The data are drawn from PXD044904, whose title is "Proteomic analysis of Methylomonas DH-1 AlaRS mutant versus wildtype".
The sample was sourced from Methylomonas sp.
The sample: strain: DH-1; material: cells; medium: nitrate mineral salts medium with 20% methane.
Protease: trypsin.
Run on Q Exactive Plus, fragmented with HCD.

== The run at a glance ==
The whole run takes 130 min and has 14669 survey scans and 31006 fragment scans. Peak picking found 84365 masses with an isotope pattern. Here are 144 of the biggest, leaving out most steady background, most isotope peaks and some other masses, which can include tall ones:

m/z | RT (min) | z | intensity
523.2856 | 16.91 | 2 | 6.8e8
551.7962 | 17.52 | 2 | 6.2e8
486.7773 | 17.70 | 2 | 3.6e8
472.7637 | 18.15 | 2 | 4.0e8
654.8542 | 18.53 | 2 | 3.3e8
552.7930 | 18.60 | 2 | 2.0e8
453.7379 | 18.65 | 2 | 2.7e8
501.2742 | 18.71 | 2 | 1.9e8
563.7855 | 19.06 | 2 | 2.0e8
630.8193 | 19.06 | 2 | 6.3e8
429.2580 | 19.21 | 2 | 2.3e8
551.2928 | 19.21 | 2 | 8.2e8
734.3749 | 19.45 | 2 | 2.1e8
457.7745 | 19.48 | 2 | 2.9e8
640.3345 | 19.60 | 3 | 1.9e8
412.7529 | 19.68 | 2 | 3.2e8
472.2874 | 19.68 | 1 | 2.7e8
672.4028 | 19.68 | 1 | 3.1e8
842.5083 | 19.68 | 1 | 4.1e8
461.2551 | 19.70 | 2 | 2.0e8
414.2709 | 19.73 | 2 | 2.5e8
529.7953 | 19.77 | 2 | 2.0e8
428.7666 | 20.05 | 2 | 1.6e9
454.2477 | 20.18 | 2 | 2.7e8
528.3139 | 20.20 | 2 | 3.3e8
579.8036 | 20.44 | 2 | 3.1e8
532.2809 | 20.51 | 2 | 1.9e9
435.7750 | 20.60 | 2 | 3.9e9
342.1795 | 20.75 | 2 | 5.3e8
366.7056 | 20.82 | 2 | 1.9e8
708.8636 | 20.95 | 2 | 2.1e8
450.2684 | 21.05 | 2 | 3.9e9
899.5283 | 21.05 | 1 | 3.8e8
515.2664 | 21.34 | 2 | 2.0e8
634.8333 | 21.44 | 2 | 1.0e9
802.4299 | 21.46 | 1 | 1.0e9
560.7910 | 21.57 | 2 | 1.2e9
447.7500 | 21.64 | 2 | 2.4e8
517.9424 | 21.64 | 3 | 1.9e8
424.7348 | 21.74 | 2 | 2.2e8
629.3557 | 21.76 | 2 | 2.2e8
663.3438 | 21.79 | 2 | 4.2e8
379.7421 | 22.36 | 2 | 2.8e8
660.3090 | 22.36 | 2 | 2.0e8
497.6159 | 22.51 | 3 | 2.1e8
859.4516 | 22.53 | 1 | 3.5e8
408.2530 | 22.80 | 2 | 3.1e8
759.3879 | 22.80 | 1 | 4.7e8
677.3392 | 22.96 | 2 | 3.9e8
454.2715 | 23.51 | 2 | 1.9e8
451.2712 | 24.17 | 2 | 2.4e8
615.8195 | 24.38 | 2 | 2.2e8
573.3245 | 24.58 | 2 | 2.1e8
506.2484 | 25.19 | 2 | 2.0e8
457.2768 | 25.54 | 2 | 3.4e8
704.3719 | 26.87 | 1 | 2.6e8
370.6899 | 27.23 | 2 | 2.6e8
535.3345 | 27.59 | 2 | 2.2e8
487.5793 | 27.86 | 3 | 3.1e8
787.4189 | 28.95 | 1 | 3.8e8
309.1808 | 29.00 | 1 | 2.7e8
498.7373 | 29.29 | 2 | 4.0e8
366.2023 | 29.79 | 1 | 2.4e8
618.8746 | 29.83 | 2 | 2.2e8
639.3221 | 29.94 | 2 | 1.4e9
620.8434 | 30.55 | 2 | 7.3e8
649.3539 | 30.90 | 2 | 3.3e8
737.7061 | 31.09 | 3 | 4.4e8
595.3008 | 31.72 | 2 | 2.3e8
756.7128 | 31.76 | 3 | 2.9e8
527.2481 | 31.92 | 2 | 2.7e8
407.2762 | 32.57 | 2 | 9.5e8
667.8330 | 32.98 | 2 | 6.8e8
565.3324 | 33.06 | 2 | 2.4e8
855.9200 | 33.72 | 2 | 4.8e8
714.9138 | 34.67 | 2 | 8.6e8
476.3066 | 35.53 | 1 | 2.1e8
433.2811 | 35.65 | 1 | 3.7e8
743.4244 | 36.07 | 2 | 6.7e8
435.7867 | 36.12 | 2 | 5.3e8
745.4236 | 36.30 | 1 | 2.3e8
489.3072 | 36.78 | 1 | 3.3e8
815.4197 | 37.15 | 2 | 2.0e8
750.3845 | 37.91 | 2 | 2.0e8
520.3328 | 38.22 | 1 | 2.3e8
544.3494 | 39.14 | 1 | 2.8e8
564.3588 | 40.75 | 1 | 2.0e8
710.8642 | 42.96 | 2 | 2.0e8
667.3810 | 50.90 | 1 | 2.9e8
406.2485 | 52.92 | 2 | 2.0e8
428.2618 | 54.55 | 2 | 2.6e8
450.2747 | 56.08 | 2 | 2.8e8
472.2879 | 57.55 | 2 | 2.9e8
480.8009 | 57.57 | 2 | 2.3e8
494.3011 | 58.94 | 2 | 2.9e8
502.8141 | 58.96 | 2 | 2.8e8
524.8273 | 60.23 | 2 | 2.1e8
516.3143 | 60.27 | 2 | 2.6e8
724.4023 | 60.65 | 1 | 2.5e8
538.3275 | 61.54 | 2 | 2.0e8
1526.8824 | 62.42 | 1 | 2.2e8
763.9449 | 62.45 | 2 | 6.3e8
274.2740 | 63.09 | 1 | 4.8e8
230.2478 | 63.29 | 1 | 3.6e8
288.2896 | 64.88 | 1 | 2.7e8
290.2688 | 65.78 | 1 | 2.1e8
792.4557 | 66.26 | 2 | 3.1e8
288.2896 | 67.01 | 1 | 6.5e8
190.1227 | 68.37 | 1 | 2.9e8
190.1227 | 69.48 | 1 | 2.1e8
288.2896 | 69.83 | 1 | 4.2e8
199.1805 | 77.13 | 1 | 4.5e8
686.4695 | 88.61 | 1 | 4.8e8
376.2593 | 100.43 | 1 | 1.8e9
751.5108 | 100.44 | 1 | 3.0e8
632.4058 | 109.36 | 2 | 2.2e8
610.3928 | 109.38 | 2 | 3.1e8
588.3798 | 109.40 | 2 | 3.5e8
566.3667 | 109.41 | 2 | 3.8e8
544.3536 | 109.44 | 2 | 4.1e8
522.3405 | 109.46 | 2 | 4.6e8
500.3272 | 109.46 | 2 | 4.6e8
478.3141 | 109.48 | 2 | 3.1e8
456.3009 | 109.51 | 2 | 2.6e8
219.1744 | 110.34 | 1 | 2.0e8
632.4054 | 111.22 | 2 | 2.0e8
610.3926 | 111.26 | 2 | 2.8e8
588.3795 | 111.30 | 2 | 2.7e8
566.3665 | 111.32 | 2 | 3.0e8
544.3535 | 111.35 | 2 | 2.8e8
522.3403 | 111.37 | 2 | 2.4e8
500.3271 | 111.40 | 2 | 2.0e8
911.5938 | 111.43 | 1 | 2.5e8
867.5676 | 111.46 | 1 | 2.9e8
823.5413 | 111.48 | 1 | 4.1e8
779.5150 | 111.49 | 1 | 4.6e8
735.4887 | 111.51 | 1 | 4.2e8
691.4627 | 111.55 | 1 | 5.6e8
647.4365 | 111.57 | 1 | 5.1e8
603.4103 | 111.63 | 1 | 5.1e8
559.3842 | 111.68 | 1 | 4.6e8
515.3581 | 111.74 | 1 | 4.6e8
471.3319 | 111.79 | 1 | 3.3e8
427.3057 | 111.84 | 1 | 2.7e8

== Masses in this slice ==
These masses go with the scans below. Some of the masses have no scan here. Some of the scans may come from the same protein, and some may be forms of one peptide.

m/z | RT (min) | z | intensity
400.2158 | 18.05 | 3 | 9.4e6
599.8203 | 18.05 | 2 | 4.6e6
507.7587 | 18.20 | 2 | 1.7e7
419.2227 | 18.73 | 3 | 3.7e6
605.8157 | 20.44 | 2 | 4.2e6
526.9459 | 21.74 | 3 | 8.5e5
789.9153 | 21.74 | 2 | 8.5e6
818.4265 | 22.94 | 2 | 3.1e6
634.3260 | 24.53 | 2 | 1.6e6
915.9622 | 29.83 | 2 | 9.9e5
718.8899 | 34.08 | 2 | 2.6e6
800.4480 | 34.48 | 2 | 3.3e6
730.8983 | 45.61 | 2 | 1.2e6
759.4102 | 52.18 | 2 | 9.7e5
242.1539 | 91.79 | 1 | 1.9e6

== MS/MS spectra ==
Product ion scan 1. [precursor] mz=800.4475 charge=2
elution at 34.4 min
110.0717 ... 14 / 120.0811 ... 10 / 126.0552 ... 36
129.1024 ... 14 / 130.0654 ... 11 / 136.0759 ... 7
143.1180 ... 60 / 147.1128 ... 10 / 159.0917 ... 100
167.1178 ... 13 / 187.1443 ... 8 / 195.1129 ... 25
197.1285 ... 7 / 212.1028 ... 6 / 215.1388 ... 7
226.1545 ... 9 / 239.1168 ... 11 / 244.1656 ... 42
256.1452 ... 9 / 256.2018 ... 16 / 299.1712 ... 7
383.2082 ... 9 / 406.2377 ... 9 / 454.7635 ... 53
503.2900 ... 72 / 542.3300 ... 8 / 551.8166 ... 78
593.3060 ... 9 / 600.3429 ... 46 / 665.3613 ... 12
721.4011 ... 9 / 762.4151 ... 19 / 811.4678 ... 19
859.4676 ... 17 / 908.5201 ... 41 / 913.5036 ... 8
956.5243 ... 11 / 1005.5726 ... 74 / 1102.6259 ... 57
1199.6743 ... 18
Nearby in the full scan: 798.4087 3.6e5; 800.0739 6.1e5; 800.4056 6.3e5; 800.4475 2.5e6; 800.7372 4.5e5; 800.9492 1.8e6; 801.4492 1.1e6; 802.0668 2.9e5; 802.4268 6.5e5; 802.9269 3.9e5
Peptide: ITWPPPPPQLSAAPK (secure)
Matched peaks:
110.0717 ... 14 ? / 120.0811 ... 10 ? / 126.0552 ... 36 ?
129.1024 ... 14 y1-18 / 130.0654 ... 11 ? / 136.0759 ... 7 ?
143.1180 ... 60 ? / 147.1128 ... 10 y1 / 159.0917 ... 100 imm. W
167.1178 ... 13 internal PP-28 / 187.1443 ... 8 a2 / 195.1129 ... 25 internal PP
197.1285 ... 7 b2-18 / 212.1028 ... 6 ? / 215.1388 ... 7 b2
226.1545 ... 9 y2-18 / 239.1168 ... 11 ? / 244.1656 ... 42 y2
256.1452 ... 9 ? / 256.2018 ... 16 ? / 299.1712 ... 7 ?
383.2082 ... 9 b3-18 / 406.2377 ... 9 y8(2+) / 454.7635 ... 53 y9(2+)
503.2900 ... 72 y10(2+) / 542.3300 ... 8 ? / 551.8166 ... 78 y11(2+)
593.3060 ... 9 ? / 600.3429 ... 46 y12(2+) / 665.3613 ... 12 ?
721.4011 ... 9 ? / 762.4151 ... 19 ? / 811.4678 ... 19 y8
859.4676 ... 17 ? / 908.5201 ... 41 y9 / 913.5036 ... 8 ?
956.5243 ... 11 ? / 1005.5726 ... 74 y10 / 1102.6259 ... 57 y11
1199.6743 ... 18 y12

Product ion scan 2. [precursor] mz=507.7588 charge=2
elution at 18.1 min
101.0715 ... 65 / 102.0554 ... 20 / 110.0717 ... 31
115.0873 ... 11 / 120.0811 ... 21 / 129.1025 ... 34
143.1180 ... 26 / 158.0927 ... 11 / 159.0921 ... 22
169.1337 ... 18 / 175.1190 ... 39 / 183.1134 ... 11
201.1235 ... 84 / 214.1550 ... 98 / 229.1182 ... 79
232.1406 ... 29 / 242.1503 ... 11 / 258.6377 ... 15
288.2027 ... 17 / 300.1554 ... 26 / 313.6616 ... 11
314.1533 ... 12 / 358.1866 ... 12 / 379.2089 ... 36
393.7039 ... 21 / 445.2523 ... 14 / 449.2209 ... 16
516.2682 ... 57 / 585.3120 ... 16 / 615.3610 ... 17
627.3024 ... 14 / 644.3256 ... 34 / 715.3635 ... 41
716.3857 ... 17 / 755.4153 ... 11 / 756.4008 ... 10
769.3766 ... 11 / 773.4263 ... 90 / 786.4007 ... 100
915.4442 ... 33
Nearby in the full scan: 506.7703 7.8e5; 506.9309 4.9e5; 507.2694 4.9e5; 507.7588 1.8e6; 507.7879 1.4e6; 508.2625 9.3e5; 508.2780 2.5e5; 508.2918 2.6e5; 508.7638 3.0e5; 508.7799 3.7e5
Peptide: VEAAQHFGR (secure)
Matched peaks:
101.0715 ... 65 imm. Q / 102.0554 ... 20 imm. E / 110.0717 ... 31 imm. H
115.0873 ... 11 ? / 120.0811 ... 21 imm. F / 129.1025 ... 34 ?
143.1180 ... 26 ? / 158.0927 ... 11 y1-17 / 159.0921 ... 22 ?
169.1337 ... 18 ? / 175.1190 ... 39 y1 / 183.1134 ... 11 ?
201.1235 ... 84 a2 / 214.1550 ... 98 ? / 229.1182 ... 79 b2
232.1406 ... 29 y2 / 242.1503 ... 11 ? / 258.6377 ... 15 y4(2+)
288.2027 ... 17 ? / 300.1554 ... 26 b3 / 313.6616 ... 11 ?
314.1533 ... 12 y5-17(2+) / 358.1866 ... 12 y6(2+) / 379.2089 ... 36 y3
393.7039 ... 21 y7(2+) / 445.2523 ... 14 ? / 449.2209 ... 16 y8-18(2+)
516.2682 ... 57 y4 / 585.3120 ... 16 ? / 615.3610 ... 17 ?
627.3024 ... 14 y5-17 / 644.3256 ... 34 y5 / 715.3635 ... 41 y6
716.3857 ... 17 ? / 755.4153 ... 11 ? / 756.4008 ... 10 ?
769.3766 ... 11 y7-17 / 773.4263 ... 90 ? / 786.4007 ... 100 y7
915.4442 ... 33 y8

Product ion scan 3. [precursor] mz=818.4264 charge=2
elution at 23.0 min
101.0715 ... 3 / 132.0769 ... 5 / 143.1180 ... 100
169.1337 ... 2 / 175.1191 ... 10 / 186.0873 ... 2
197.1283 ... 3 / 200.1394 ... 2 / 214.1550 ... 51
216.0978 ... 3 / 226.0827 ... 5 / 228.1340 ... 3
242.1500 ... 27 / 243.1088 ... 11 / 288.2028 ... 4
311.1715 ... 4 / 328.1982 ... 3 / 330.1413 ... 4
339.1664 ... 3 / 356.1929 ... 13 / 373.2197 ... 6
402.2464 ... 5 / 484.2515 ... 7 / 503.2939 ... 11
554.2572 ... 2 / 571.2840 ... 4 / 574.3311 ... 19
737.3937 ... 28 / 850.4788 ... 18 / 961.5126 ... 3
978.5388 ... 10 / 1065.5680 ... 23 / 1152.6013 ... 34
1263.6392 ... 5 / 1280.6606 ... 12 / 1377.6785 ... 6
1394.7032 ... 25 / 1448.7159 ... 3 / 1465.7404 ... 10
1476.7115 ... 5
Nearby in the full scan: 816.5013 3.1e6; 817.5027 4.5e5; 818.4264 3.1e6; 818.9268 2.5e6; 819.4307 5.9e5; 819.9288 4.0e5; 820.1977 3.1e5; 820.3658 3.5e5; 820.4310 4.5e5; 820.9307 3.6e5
Peptide: (cam)-LANQSSQLYATNLR (favoured)
Matched peaks:
101.0715 ... 3 imm. Q / 132.0769 ... 5 ? / 143.1180 ... 100 a1
169.1337 ... 2 ? / 175.1191 ... 10 y1 / 186.0873 ... 2 internal AN
197.1283 ... 3 ? / 200.1394 ... 2 internal NL-28 / 214.1550 ... 51 a2
216.0978 ... 3 internal QS / 226.0827 ... 5 ? / 228.1340 ... 3 internal NL
242.1500 ... 27 b2 / 243.1088 ... 11 internal NQ / 288.2028 ... 4 y2
311.1715 ... 4 ? / 328.1982 ... 3 a3 / 330.1413 ... 4 internal NQS
339.1664 ... 3 b3-17 / 356.1929 ... 13 b3 / 373.2197 ... 6 ?
402.2464 ... 5 y3 / 484.2515 ... 7 b4 / 503.2939 ... 11 y4
554.2572 ... 2 b5-17 / 571.2840 ... 4 b5 / 574.3311 ... 19 y5
737.3937 ... 28 y6 / 850.4788 ... 18 y7 / 961.5126 ... 3 y8-17
978.5388 ... 10 y8 / 1065.5680 ... 23 y9 / 1152.6013 ... 34 y10
1263.6392 ... 5 y11-17 / 1280.6606 ... 12 y11 / 1377.6785 ... 6 y12-17
1394.7032 ... 25 y12 / 1448.7159 ... 3 y13-17 / 1465.7404 ... 10 y13
1476.7115 ... 5 ?

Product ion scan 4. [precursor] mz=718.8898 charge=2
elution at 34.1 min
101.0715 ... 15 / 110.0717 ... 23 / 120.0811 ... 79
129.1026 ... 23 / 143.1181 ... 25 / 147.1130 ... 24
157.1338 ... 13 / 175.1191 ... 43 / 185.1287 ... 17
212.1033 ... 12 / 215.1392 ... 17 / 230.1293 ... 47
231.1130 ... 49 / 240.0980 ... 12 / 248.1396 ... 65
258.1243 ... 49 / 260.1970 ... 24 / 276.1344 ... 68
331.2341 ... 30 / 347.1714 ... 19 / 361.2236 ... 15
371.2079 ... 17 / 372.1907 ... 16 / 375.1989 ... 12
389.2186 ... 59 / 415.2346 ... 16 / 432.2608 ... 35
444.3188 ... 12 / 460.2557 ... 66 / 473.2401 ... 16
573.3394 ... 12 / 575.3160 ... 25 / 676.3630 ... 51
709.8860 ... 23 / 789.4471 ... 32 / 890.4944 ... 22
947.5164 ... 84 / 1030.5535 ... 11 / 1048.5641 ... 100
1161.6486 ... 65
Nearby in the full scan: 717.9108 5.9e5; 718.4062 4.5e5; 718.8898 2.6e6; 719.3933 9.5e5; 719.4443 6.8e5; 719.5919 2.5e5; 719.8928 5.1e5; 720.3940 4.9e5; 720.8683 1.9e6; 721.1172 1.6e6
Peptide: QFLTGTLTSIAER (secure)
Matched peaks:
101.0715 ... 15 a1 / 110.0717 ... 23 ? / 120.0811 ... 79 imm. F
129.1026 ... 23 ? / 143.1181 ... 25 ? / 147.1130 ... 24 ?
157.1338 ... 13 internal IA-28 / 175.1191 ... 43 y1 / 185.1287 ... 17 internal IA
212.1033 ... 12 ? / 215.1392 ... 17 internal LT / 230.1293 ... 47 ?
231.1130 ... 49 ? / 240.0980 ... 12 ? / 248.1396 ... 65 a2
258.1243 ... 49 b2-18 / 260.1970 ... 24 ? / 276.1344 ... 68 b2
331.2341 ... 30 ? / 347.1714 ... 19 ? / 361.2236 ... 15 a3
371.2079 ... 17 b3-18 / 372.1907 ... 16 b3-17 / 375.1989 ... 12 y3
389.2186 ... 59 b3 / 415.2346 ... 16 ? / 432.2608 ... 35 ?
444.3188 ... 12 ? / 460.2557 ... 66 ? / 473.2401 ... 16 b4-17
573.3394 ... 12 ? / 575.3160 ... 25 y5 / 676.3630 ... 51 y6
709.8860 ... 23 parent-18(2+) / 789.4471 ... 32 y7 / 890.4944 ... 22 y8
947.5164 ... 84 y9 / 1030.5535 ... 11 y10-18 / 1048.5641 ... 100 y10
1161.6486 ... 65 y11

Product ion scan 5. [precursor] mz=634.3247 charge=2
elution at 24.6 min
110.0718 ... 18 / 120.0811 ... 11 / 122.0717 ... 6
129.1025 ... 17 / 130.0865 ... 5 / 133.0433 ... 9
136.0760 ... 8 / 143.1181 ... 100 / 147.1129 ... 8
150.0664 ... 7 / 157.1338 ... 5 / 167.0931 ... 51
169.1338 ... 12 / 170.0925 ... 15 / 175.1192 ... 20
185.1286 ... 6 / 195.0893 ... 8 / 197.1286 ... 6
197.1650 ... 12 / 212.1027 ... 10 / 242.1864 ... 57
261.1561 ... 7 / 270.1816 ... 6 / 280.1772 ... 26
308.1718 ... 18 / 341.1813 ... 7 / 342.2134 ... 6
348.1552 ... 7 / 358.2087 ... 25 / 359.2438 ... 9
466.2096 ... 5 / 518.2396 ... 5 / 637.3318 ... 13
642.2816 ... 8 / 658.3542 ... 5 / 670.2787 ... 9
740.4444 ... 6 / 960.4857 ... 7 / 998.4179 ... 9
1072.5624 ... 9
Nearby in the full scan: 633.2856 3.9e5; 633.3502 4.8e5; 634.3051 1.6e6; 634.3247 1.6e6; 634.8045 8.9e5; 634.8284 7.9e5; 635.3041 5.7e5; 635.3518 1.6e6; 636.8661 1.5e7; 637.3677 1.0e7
Peptide: (cam)-HLLTDLC(cam)PNK (favoured); or H(cam)LLTDLC(cam)PNK (outside chance)
The site of the modification is ambiguous.
Matched peaks, assuming the first:
110.0718 ... 18 imm. H / 120.0811 ... 11 ? / 122.0717 ... 6 ?
129.1025 ... 17 y1-18 / 130.0865 ... 5 y1-17 / 133.0433 ... 9 imm. C(cam)
136.0760 ... 8 ? / 143.1181 ... 100 ? / 147.1129 ... 8 y1
150.0664 ... 7 ? / 157.1338 ... 5 ? / 167.0931 ... 51 a1
169.1338 ... 12 ? / 170.0925 ... 15 ? / 175.1192 ... 20 ?
185.1286 ... 6 ? / 195.0893 ... 8 b1 / 197.1286 ... 6 ?
197.1650 ... 12 ? / 212.1027 ... 10 ? / 242.1864 ... 57 ?
261.1561 ... 7 y2 / 270.1816 ... 6 ? / 280.1772 ... 26 a2
308.1718 ... 18 b2 / 341.1813 ... 7 y3-17 / 342.2134 ... 6 ?
348.1552 ... 7 ? / 358.2087 ... 25 y3 / 359.2438 ... 9 ?
466.2096 ... 5 ? / 518.2396 ... 5 y4 / 637.3318 ... 13 b5
642.2816 ... 8 ? / 658.3542 ... 5 ? / 670.2787 ... 9 ?
740.4444 ... 6 ? / 960.4857 ... 7 y8 / 998.4179 ... 9 ?
1072.5624 ... 9 ?

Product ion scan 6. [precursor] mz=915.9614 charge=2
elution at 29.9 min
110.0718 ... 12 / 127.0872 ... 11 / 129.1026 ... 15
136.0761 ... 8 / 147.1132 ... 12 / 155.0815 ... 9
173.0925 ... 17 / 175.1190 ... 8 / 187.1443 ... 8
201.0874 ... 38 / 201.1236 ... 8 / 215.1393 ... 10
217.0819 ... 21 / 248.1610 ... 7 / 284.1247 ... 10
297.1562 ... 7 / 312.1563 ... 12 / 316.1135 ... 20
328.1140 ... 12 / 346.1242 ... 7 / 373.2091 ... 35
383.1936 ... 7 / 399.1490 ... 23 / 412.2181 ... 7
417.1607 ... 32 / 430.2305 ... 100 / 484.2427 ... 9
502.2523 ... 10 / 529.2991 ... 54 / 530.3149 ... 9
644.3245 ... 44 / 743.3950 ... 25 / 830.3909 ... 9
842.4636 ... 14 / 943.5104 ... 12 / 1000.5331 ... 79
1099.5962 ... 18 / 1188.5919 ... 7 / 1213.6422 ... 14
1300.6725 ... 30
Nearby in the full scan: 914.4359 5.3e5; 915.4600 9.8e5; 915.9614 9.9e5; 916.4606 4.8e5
Peptide: AEDTLSNVGTVVDVGPEK picked at isotope +1 (secure)
Matched peaks:
110.0718 ... 12 ? / 127.0872 ... 11 internal GP-28 / 129.1026 ... 15 y1-18
136.0761 ... 8 ? / 147.1132 ... 12 y1 / 155.0815 ... 9 internal GP
173.0925 ... 17 a2 / 175.1190 ... 8 ? / 187.1443 ... 8 internal TL-28
201.0874 ... 38 b2 / 201.1236 ... 8 internal LS / 215.1393 ... 10 internal TL
217.0819 ... 21 internal DT / 248.1610 ... 7 ? / 284.1247 ... 10 internal GPE
297.1562 ... 7 ? / 312.1563 ... 12 ? / 316.1135 ... 20 b3
328.1140 ... 12 internal EDT-18 / 346.1242 ... 7 internal EDT / 373.2091 ... 35 y3
383.1936 ... 7 internal VGPE / 399.1490 ... 23 b4-18 / 412.2181 ... 7 y4-18
417.1607 ... 32 b4 / 430.2305 ... 100 y4 / 484.2427 ... 9 ?
502.2523 ... 10 ? / 529.2991 ... 54 y5 / 530.3149 ... 9 ?
644.3245 ... 44 y6 / 743.3950 ... 25 y7 / 830.3909 ... 9 b8
842.4636 ... 14 y8 / 943.5104 ... 12 y9 / 1000.5331 ... 79 y10
1099.5962 ... 18 y11 / 1188.5919 ... 7 ? / 1213.6422 ... 14 y12
1300.6725 ... 30 y13

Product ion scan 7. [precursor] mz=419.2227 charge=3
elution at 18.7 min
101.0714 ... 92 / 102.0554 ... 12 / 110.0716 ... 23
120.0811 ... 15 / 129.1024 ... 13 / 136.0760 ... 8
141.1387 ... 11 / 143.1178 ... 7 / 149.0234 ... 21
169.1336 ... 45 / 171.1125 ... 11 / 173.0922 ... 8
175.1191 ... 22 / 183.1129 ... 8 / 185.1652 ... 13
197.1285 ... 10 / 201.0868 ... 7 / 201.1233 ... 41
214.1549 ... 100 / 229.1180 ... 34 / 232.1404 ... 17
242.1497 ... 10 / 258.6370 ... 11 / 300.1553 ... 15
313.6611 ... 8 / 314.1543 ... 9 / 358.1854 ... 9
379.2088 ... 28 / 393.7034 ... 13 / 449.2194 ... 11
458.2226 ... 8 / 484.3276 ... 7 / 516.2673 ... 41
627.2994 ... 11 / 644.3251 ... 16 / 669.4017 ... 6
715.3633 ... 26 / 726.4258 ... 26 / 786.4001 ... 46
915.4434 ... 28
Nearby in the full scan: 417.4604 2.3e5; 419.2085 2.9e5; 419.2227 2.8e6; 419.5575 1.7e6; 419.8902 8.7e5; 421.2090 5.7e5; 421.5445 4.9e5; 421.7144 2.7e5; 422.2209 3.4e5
Against scan 2, this peptide measures about 241.14 Da heavier. Recurring here: that scan's y4, y4(2+), y5, y6, y6(2+), y7, y7(2+) and y8.
Peptide: (cam)-AIVEAAQHFGR (favoured)
Matched peaks:
101.0714 ... 92 a1 / 102.0554 ... 12 imm. E / 110.0716 ... 23 imm. H
120.0811 ... 15 imm. F / 129.1024 ... 13 ? / 136.0760 ... 8 ?
141.1387 ... 11 ? / 143.1178 ... 7 ? / 149.0234 ... 21 ?
169.1336 ... 45 ? / 171.1125 ... 11 ? / 173.0922 ... 8 internal EA-28
175.1191 ... 22 y1 / 183.1129 ... 8 ? / 185.1652 ... 13 ?
197.1285 ... 10 ? / 201.0868 ... 7 internal EA / 201.1233 ... 41 internal VE-28
214.1549 ... 100 a2 / 229.1180 ... 34 internal VE / 232.1404 ... 17 y2
242.1497 ... 10 b2 / 258.6370 ... 11 y4(2+) / 300.1553 ... 15 internal VEA
313.6611 ... 8 ? / 314.1543 ... 9 y5-17(2+) / 358.1854 ... 9 y6(2+)
379.2088 ... 28 y3 / 393.7034 ... 13 y7(2+) / 449.2194 ... 11 y8-18(2+)
458.2226 ... 8 y8(2+) / 484.3276 ... 7 ? / 516.2673 ... 41 y4
627.2994 ... 11 y5-17 / 644.3251 ... 16 y5 / 669.4017 ... 6 ?
715.3633 ... 26 y6 / 726.4258 ... 26 ? / 786.4001 ... 46 y7
915.4434 ... 28 y8

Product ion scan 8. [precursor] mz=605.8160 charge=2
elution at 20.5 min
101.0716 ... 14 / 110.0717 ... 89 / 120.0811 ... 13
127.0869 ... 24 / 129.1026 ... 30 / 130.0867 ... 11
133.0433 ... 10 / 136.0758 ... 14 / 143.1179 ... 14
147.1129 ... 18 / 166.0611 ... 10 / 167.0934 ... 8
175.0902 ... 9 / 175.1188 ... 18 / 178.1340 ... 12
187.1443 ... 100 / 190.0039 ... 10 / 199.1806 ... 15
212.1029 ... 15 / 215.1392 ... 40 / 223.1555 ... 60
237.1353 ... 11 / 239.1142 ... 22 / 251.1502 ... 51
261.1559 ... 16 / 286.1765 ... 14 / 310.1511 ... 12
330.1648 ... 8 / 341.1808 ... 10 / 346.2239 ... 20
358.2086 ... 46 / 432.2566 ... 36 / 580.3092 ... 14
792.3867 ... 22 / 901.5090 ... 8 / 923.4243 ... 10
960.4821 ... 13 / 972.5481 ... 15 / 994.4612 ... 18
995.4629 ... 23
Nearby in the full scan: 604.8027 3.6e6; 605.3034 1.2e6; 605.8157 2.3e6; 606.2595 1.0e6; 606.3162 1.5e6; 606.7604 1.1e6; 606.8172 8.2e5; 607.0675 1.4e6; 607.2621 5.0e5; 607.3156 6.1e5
Peptide: HLLTDLC(cam)PNK (secure)
Matched peaks:
101.0716 ... 14 ? / 110.0717 ... 89 imm. H / 120.0811 ... 13 ?
127.0869 ... 24 ? / 129.1026 ... 30 y1-18 / 130.0867 ... 11 y1-17
133.0433 ... 10 imm. C(cam) / 136.0758 ... 14 ? / 143.1179 ... 14 ?
147.1129 ... 18 y1 / 166.0611 ... 10 ? / 167.0934 ... 8 ?
175.0902 ... 9 ? / 175.1188 ... 18 ? / 178.1340 ... 12 ?
187.1443 ... 100 ? / 190.0039 ... 10 ? / 199.1806 ... 15 ?
212.1029 ... 15 ? / 215.1392 ... 40 ? / 223.1555 ... 60 a2
237.1353 ... 11 ? / 239.1142 ... 22 ? / 251.1502 ... 51 b2
261.1559 ... 16 y2 / 286.1765 ... 14 ? / 310.1511 ... 12 ?
330.1648 ... 8 internal LTD / 341.1808 ... 10 y3-17 / 346.2239 ... 20 b3-18
358.2086 ... 46 y3 / 432.2566 ... 36 ? / 580.3092 ... 14 b5
792.3867 ... 22 ? / 901.5090 ... 8 ? / 923.4243 ... 10 ?
960.4821 ... 13 y8 / 972.5481 ... 15 ? / 994.4612 ... 18 ?
995.4629 ... 23 ?
Probably mixed in: TIAMGSTDGLSR/2 at m/z 604.80, with y1 = 175.1188 | b2 = 215.1392 | b3 = 286.1765 | y4 = 432.2566 | y8 = 792.3867 | y9 = 923.4243 | y10 = 994.4612

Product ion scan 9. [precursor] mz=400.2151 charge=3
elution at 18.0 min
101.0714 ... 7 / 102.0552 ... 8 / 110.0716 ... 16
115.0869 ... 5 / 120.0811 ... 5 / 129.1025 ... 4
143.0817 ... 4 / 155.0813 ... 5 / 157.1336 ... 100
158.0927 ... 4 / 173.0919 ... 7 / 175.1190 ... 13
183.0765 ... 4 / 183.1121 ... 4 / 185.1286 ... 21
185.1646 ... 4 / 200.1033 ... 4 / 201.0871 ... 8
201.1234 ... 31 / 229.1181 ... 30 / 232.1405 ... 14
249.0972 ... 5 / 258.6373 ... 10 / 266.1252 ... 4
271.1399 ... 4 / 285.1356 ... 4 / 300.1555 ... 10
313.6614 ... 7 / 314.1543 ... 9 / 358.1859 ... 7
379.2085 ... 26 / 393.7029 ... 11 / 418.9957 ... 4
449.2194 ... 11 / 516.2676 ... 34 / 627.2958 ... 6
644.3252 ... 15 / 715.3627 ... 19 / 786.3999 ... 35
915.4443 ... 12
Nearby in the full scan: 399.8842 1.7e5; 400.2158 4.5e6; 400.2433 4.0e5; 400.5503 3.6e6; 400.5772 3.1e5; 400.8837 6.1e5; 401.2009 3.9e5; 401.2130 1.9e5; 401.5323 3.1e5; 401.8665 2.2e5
Relative to scan 2, the neutral mass is about 184.12 Da heavier. Recurring here: scan 2's y4, y4(2+), y5, y6, y6(2+), y7, y7(2+) and y8.
Peptide: AIVEAAQHFGR (probable)
Matched peaks:
101.0714 ... 7 imm. Q / 102.0552 ... 8 imm. E / 110.0716 ... 16 imm. H
115.0869 ... 5 internal AA-28 / 120.0811 ... 5 imm. F / 129.1025 ... 4 ?
143.0817 ... 4 internal AA / 155.0813 ... 5 ? / 157.1336 ... 100 a2
158.0927 ... 4 y1-17 / 173.0919 ... 7 internal EA-28 / 175.1190 ... 13 y1
183.0765 ... 4 internal EA-18 / 183.1121 ... 4 ? / 185.1286 ... 21 b2
185.1646 ... 4 ? / 200.1033 ... 4 internal AQ / 201.0871 ... 8 internal EA
201.1234 ... 31 internal VE-28 / 229.1181 ... 30 internal VE / 232.1405 ... 14 y2
249.0972 ... 5 ? / 258.6373 ... 10 y4(2+) / 266.1252 ... 4 internal QH
271.1399 ... 4 internal AAQ / 285.1356 ... 4 internal HF / 300.1555 ... 10 internal VEA
313.6614 ... 7 ? / 314.1543 ... 9 y5-17(2+) / 358.1859 ... 7 y6(2+)
379.2085 ... 26 y3 / 393.7029 ... 11 y7(2+) / 418.9957 ... 4 ?
449.2194 ... 11 y8-18(2+) / 516.2676 ... 34 y4 / 627.2958 ... 6 y5-17
644.3252 ... 15 y5 / 715.3627 ... 19 y6 / 786.3999 ... 35 y7
915.4443 ... 12 y8

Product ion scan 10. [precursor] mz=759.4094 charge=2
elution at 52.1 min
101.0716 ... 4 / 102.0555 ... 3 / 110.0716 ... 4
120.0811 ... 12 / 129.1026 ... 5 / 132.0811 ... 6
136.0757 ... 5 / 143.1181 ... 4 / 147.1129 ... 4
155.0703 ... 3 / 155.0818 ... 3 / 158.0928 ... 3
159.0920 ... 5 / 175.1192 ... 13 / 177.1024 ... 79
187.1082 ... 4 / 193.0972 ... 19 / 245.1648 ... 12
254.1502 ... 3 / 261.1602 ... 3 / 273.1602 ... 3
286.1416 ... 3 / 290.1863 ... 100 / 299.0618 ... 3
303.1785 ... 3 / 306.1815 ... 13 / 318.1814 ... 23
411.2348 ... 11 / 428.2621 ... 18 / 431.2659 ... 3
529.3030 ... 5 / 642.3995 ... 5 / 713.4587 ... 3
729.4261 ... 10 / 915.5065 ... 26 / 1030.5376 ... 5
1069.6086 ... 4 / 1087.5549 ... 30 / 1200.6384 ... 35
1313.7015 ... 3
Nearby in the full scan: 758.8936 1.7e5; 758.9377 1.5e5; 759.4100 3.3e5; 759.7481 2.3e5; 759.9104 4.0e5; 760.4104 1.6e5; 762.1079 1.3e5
Peptide: (cam)-FILGDWSLTPGVR (favoured)
Matched peaks:
101.0716 ... 4 ? / 102.0555 ... 3 ? / 110.0716 ... 4 ?
120.0811 ... 12 imm. F / 129.1026 ... 5 ? / 132.0811 ... 6 ?
136.0757 ... 5 ? / 143.1181 ... 4 ? / 147.1129 ... 4 ?
155.0703 ... 3 ? / 155.0818 ... 3 internal PG / 158.0928 ... 3 y1-17
159.0920 ... 5 imm. W / 175.1192 ... 13 y1 / 177.1024 ... 79 a1
187.1082 ... 4 ? / 193.0972 ... 19 ? / 245.1648 ... 12 ?
254.1502 ... 3 internal PGV / 261.1602 ... 3 ? / 273.1602 ... 3 ?
286.1416 ... 3 internal LGD / 290.1863 ... 100 a2 / 299.0618 ... 3 ?
303.1785 ... 3 ? / 306.1815 ... 13 ? / 318.1814 ... 23 b2
411.2348 ... 11 y4-17 / 428.2621 ... 18 y4 / 431.2659 ... 3 b3
529.3030 ... 5 ? / 642.3995 ... 5 y6 / 713.4587 ... 3 ?
729.4261 ... 10 y7 / 915.5065 ... 26 y8 / 1030.5376 ... 5 y9
1069.6086 ... 4 ? / 1087.5549 ... 30 y10 / 1200.6384 ... 35 y11
1313.7015 ... 3 ?

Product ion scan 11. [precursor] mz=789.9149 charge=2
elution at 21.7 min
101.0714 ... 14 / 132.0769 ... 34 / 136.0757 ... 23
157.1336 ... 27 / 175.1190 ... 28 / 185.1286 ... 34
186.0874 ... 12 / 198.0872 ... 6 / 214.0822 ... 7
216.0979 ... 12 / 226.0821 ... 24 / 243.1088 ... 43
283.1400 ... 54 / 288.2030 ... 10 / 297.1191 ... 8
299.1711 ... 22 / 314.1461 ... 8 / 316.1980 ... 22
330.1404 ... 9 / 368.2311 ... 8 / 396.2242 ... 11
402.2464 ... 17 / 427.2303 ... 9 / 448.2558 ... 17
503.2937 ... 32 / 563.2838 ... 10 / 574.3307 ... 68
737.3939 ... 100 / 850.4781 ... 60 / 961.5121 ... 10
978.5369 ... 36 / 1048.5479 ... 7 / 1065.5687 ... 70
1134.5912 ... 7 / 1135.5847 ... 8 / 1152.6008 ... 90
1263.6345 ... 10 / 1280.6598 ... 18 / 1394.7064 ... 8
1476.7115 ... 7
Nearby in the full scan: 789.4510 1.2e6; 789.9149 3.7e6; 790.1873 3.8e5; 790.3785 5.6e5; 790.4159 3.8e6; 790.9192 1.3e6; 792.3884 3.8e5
Peptide: LANQSSQLYATNLR (secure)
Matched peaks:
101.0714 ... 14 imm. Q / 132.0769 ... 34 ? / 136.0757 ... 23 imm. Y
157.1336 ... 27 a2 / 175.1190 ... 28 y1 / 185.1286 ... 34 b2
186.0874 ... 12 internal AN / 198.0872 ... 6 internal QS-18 / 214.0822 ... 7 ?
216.0979 ... 12 internal QS / 226.0821 ... 24 ? / 243.1088 ... 43 internal NQ
283.1400 ... 54 ? / 288.2030 ... 10 y2 / 297.1191 ... 8 ?
299.1711 ... 22 b3 / 314.1461 ... 8 internal ANQ / 316.1980 ... 22 ?
330.1404 ... 9 internal NQS / 368.2311 ... 8 ? / 396.2242 ... 11 ?
402.2464 ... 17 y3 / 427.2303 ... 9 b4 / 448.2558 ... 17 ?
503.2937 ... 32 y4 / 563.2838 ... 10 ? / 574.3307 ... 68 y5
737.3939 ... 100 y6 / 850.4781 ... 60 y7 / 961.5121 ... 10 y8-17
978.5369 ... 36 y8 / 1048.5479 ... 7 y9-17 / 1065.5687 ... 70 y9
1134.5912 ... 7 y10-18 / 1135.5847 ... 8 y10-17 / 1152.6008 ... 90 y10
1263.6345 ... 10 y11-17 / 1280.6598 ... 18 y11 / 1394.7064 ... 8 y12
1476.7115 ... 7 ?

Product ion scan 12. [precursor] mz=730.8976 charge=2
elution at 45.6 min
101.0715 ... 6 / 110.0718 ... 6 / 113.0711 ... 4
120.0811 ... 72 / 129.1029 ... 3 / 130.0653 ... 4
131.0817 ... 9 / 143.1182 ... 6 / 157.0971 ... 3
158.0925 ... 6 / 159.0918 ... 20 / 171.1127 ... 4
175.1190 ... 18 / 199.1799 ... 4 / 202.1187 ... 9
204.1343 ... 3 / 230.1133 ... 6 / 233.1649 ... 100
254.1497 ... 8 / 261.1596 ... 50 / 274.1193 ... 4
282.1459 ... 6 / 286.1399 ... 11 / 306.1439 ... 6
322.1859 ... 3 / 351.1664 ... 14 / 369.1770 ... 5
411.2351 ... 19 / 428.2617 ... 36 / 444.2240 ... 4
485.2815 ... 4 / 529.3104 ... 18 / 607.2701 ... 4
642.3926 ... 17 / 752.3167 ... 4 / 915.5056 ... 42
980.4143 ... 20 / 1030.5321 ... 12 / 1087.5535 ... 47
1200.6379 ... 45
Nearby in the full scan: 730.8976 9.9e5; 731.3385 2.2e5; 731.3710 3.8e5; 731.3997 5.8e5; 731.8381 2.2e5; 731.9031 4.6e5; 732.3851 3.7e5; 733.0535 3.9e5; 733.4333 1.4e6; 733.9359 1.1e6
Peptide: FILGDWSLTPGVR (secure)
Matched peaks:
101.0715 ... 6 ? / 110.0718 ... 6 ? / 113.0711 ... 4 ?
120.0811 ... 72 imm. F / 129.1029 ... 3 internal GV-28 / 130.0653 ... 4 ?
131.0817 ... 9 ? / 143.1182 ... 6 internal LG-28 / 157.0971 ... 3 internal GV
158.0925 ... 6 y1-17 / 159.0918 ... 20 imm. W / 171.1127 ... 4 internal LG
175.1190 ... 18 y1 / 199.1799 ... 4 ? / 202.1187 ... 9 ?
204.1343 ... 3 ? / 230.1133 ... 6 ? / 233.1649 ... 100 a2
254.1497 ... 8 internal PGV / 261.1596 ... 50 b2 / 274.1193 ... 4 internal WS
282.1459 ... 6 ? / 286.1399 ... 11 internal LGD / 306.1439 ... 6 ?
322.1859 ... 3 ? / 351.1664 ... 14 ? / 369.1770 ... 5 ?
411.2351 ... 19 y4-17 / 428.2617 ... 36 y4 / 444.2240 ... 4 ?
485.2815 ... 4 ? / 529.3104 ... 18 y5 / 607.2701 ... 4 ?
642.3926 ... 17 y6 / 752.3167 ... 4 ? / 915.5056 ... 42 y8
980.4143 ... 20 ? / 1030.5321 ... 12 y9 / 1087.5535 ... 47 y10
1200.6379 ... 45 y11

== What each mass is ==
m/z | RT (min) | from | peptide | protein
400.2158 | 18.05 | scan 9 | AIVEAAQHFGR | pntA
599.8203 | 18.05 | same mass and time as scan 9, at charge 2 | AIVEAAQHFGR | pntA
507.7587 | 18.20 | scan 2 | VEAAQHFGR | pntA
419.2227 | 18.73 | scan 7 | (cam)-AIVEAAQHFGR (uncertain) | pntA, if the peptide is right
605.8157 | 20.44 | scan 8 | HLLTDLC(cam)PNK | pntA
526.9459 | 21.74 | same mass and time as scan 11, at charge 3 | LANQSSQLYATNLR | pntA
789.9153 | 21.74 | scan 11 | LANQSSQLYATNLR | pntA
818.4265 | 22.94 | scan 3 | (cam)-LANQSSQLYATNLR (uncertain) | pntA, if the peptide is right
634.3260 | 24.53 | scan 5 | (cam)-HLLTDLC(cam)PNK (site uncertain) | pntA
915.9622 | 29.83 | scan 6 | AEDTLSNVGTVVDVGPEK picked at isotope +1 | TonB-dependent receptor (A0AA91DGH1)
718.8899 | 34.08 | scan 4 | QFLTGTLTSIAER | TonB-dependent receptor (A0AA91DGH1)
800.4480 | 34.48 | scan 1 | ITWPPPPPQLSAAPK | pntA
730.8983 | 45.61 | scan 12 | FILGDWSLTPGVR | TonB-dependent receptor (A0AA91DGH1)
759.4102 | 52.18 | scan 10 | (cam)-FILGDWSLTPGVR (uncertain) | TonB-dependent receptor (A0AA91DGH1), if the peptide is right
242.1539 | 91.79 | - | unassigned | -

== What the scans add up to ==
- Scans 1, 2, 5, 8, 9 and 11: 5 peptides of NAD(P) transhydrogenase subunit alpha (pntA, A0AA91D9X1, Methylomonas koyamae). These scans cover residues 149-159, 326-349 and 373-387 of its 519 residues. Scans 3 and 7 may belong here too.
- Scans 4, 6 and 12: 3 peptides of TonB-dependent receptor (A1356_04210, A0AA91DGH1, Methylomonas koyamae). These scans cover residues 389-401, 417-429 and 482-499 of its 725 residues. Scan 10 may belong here too.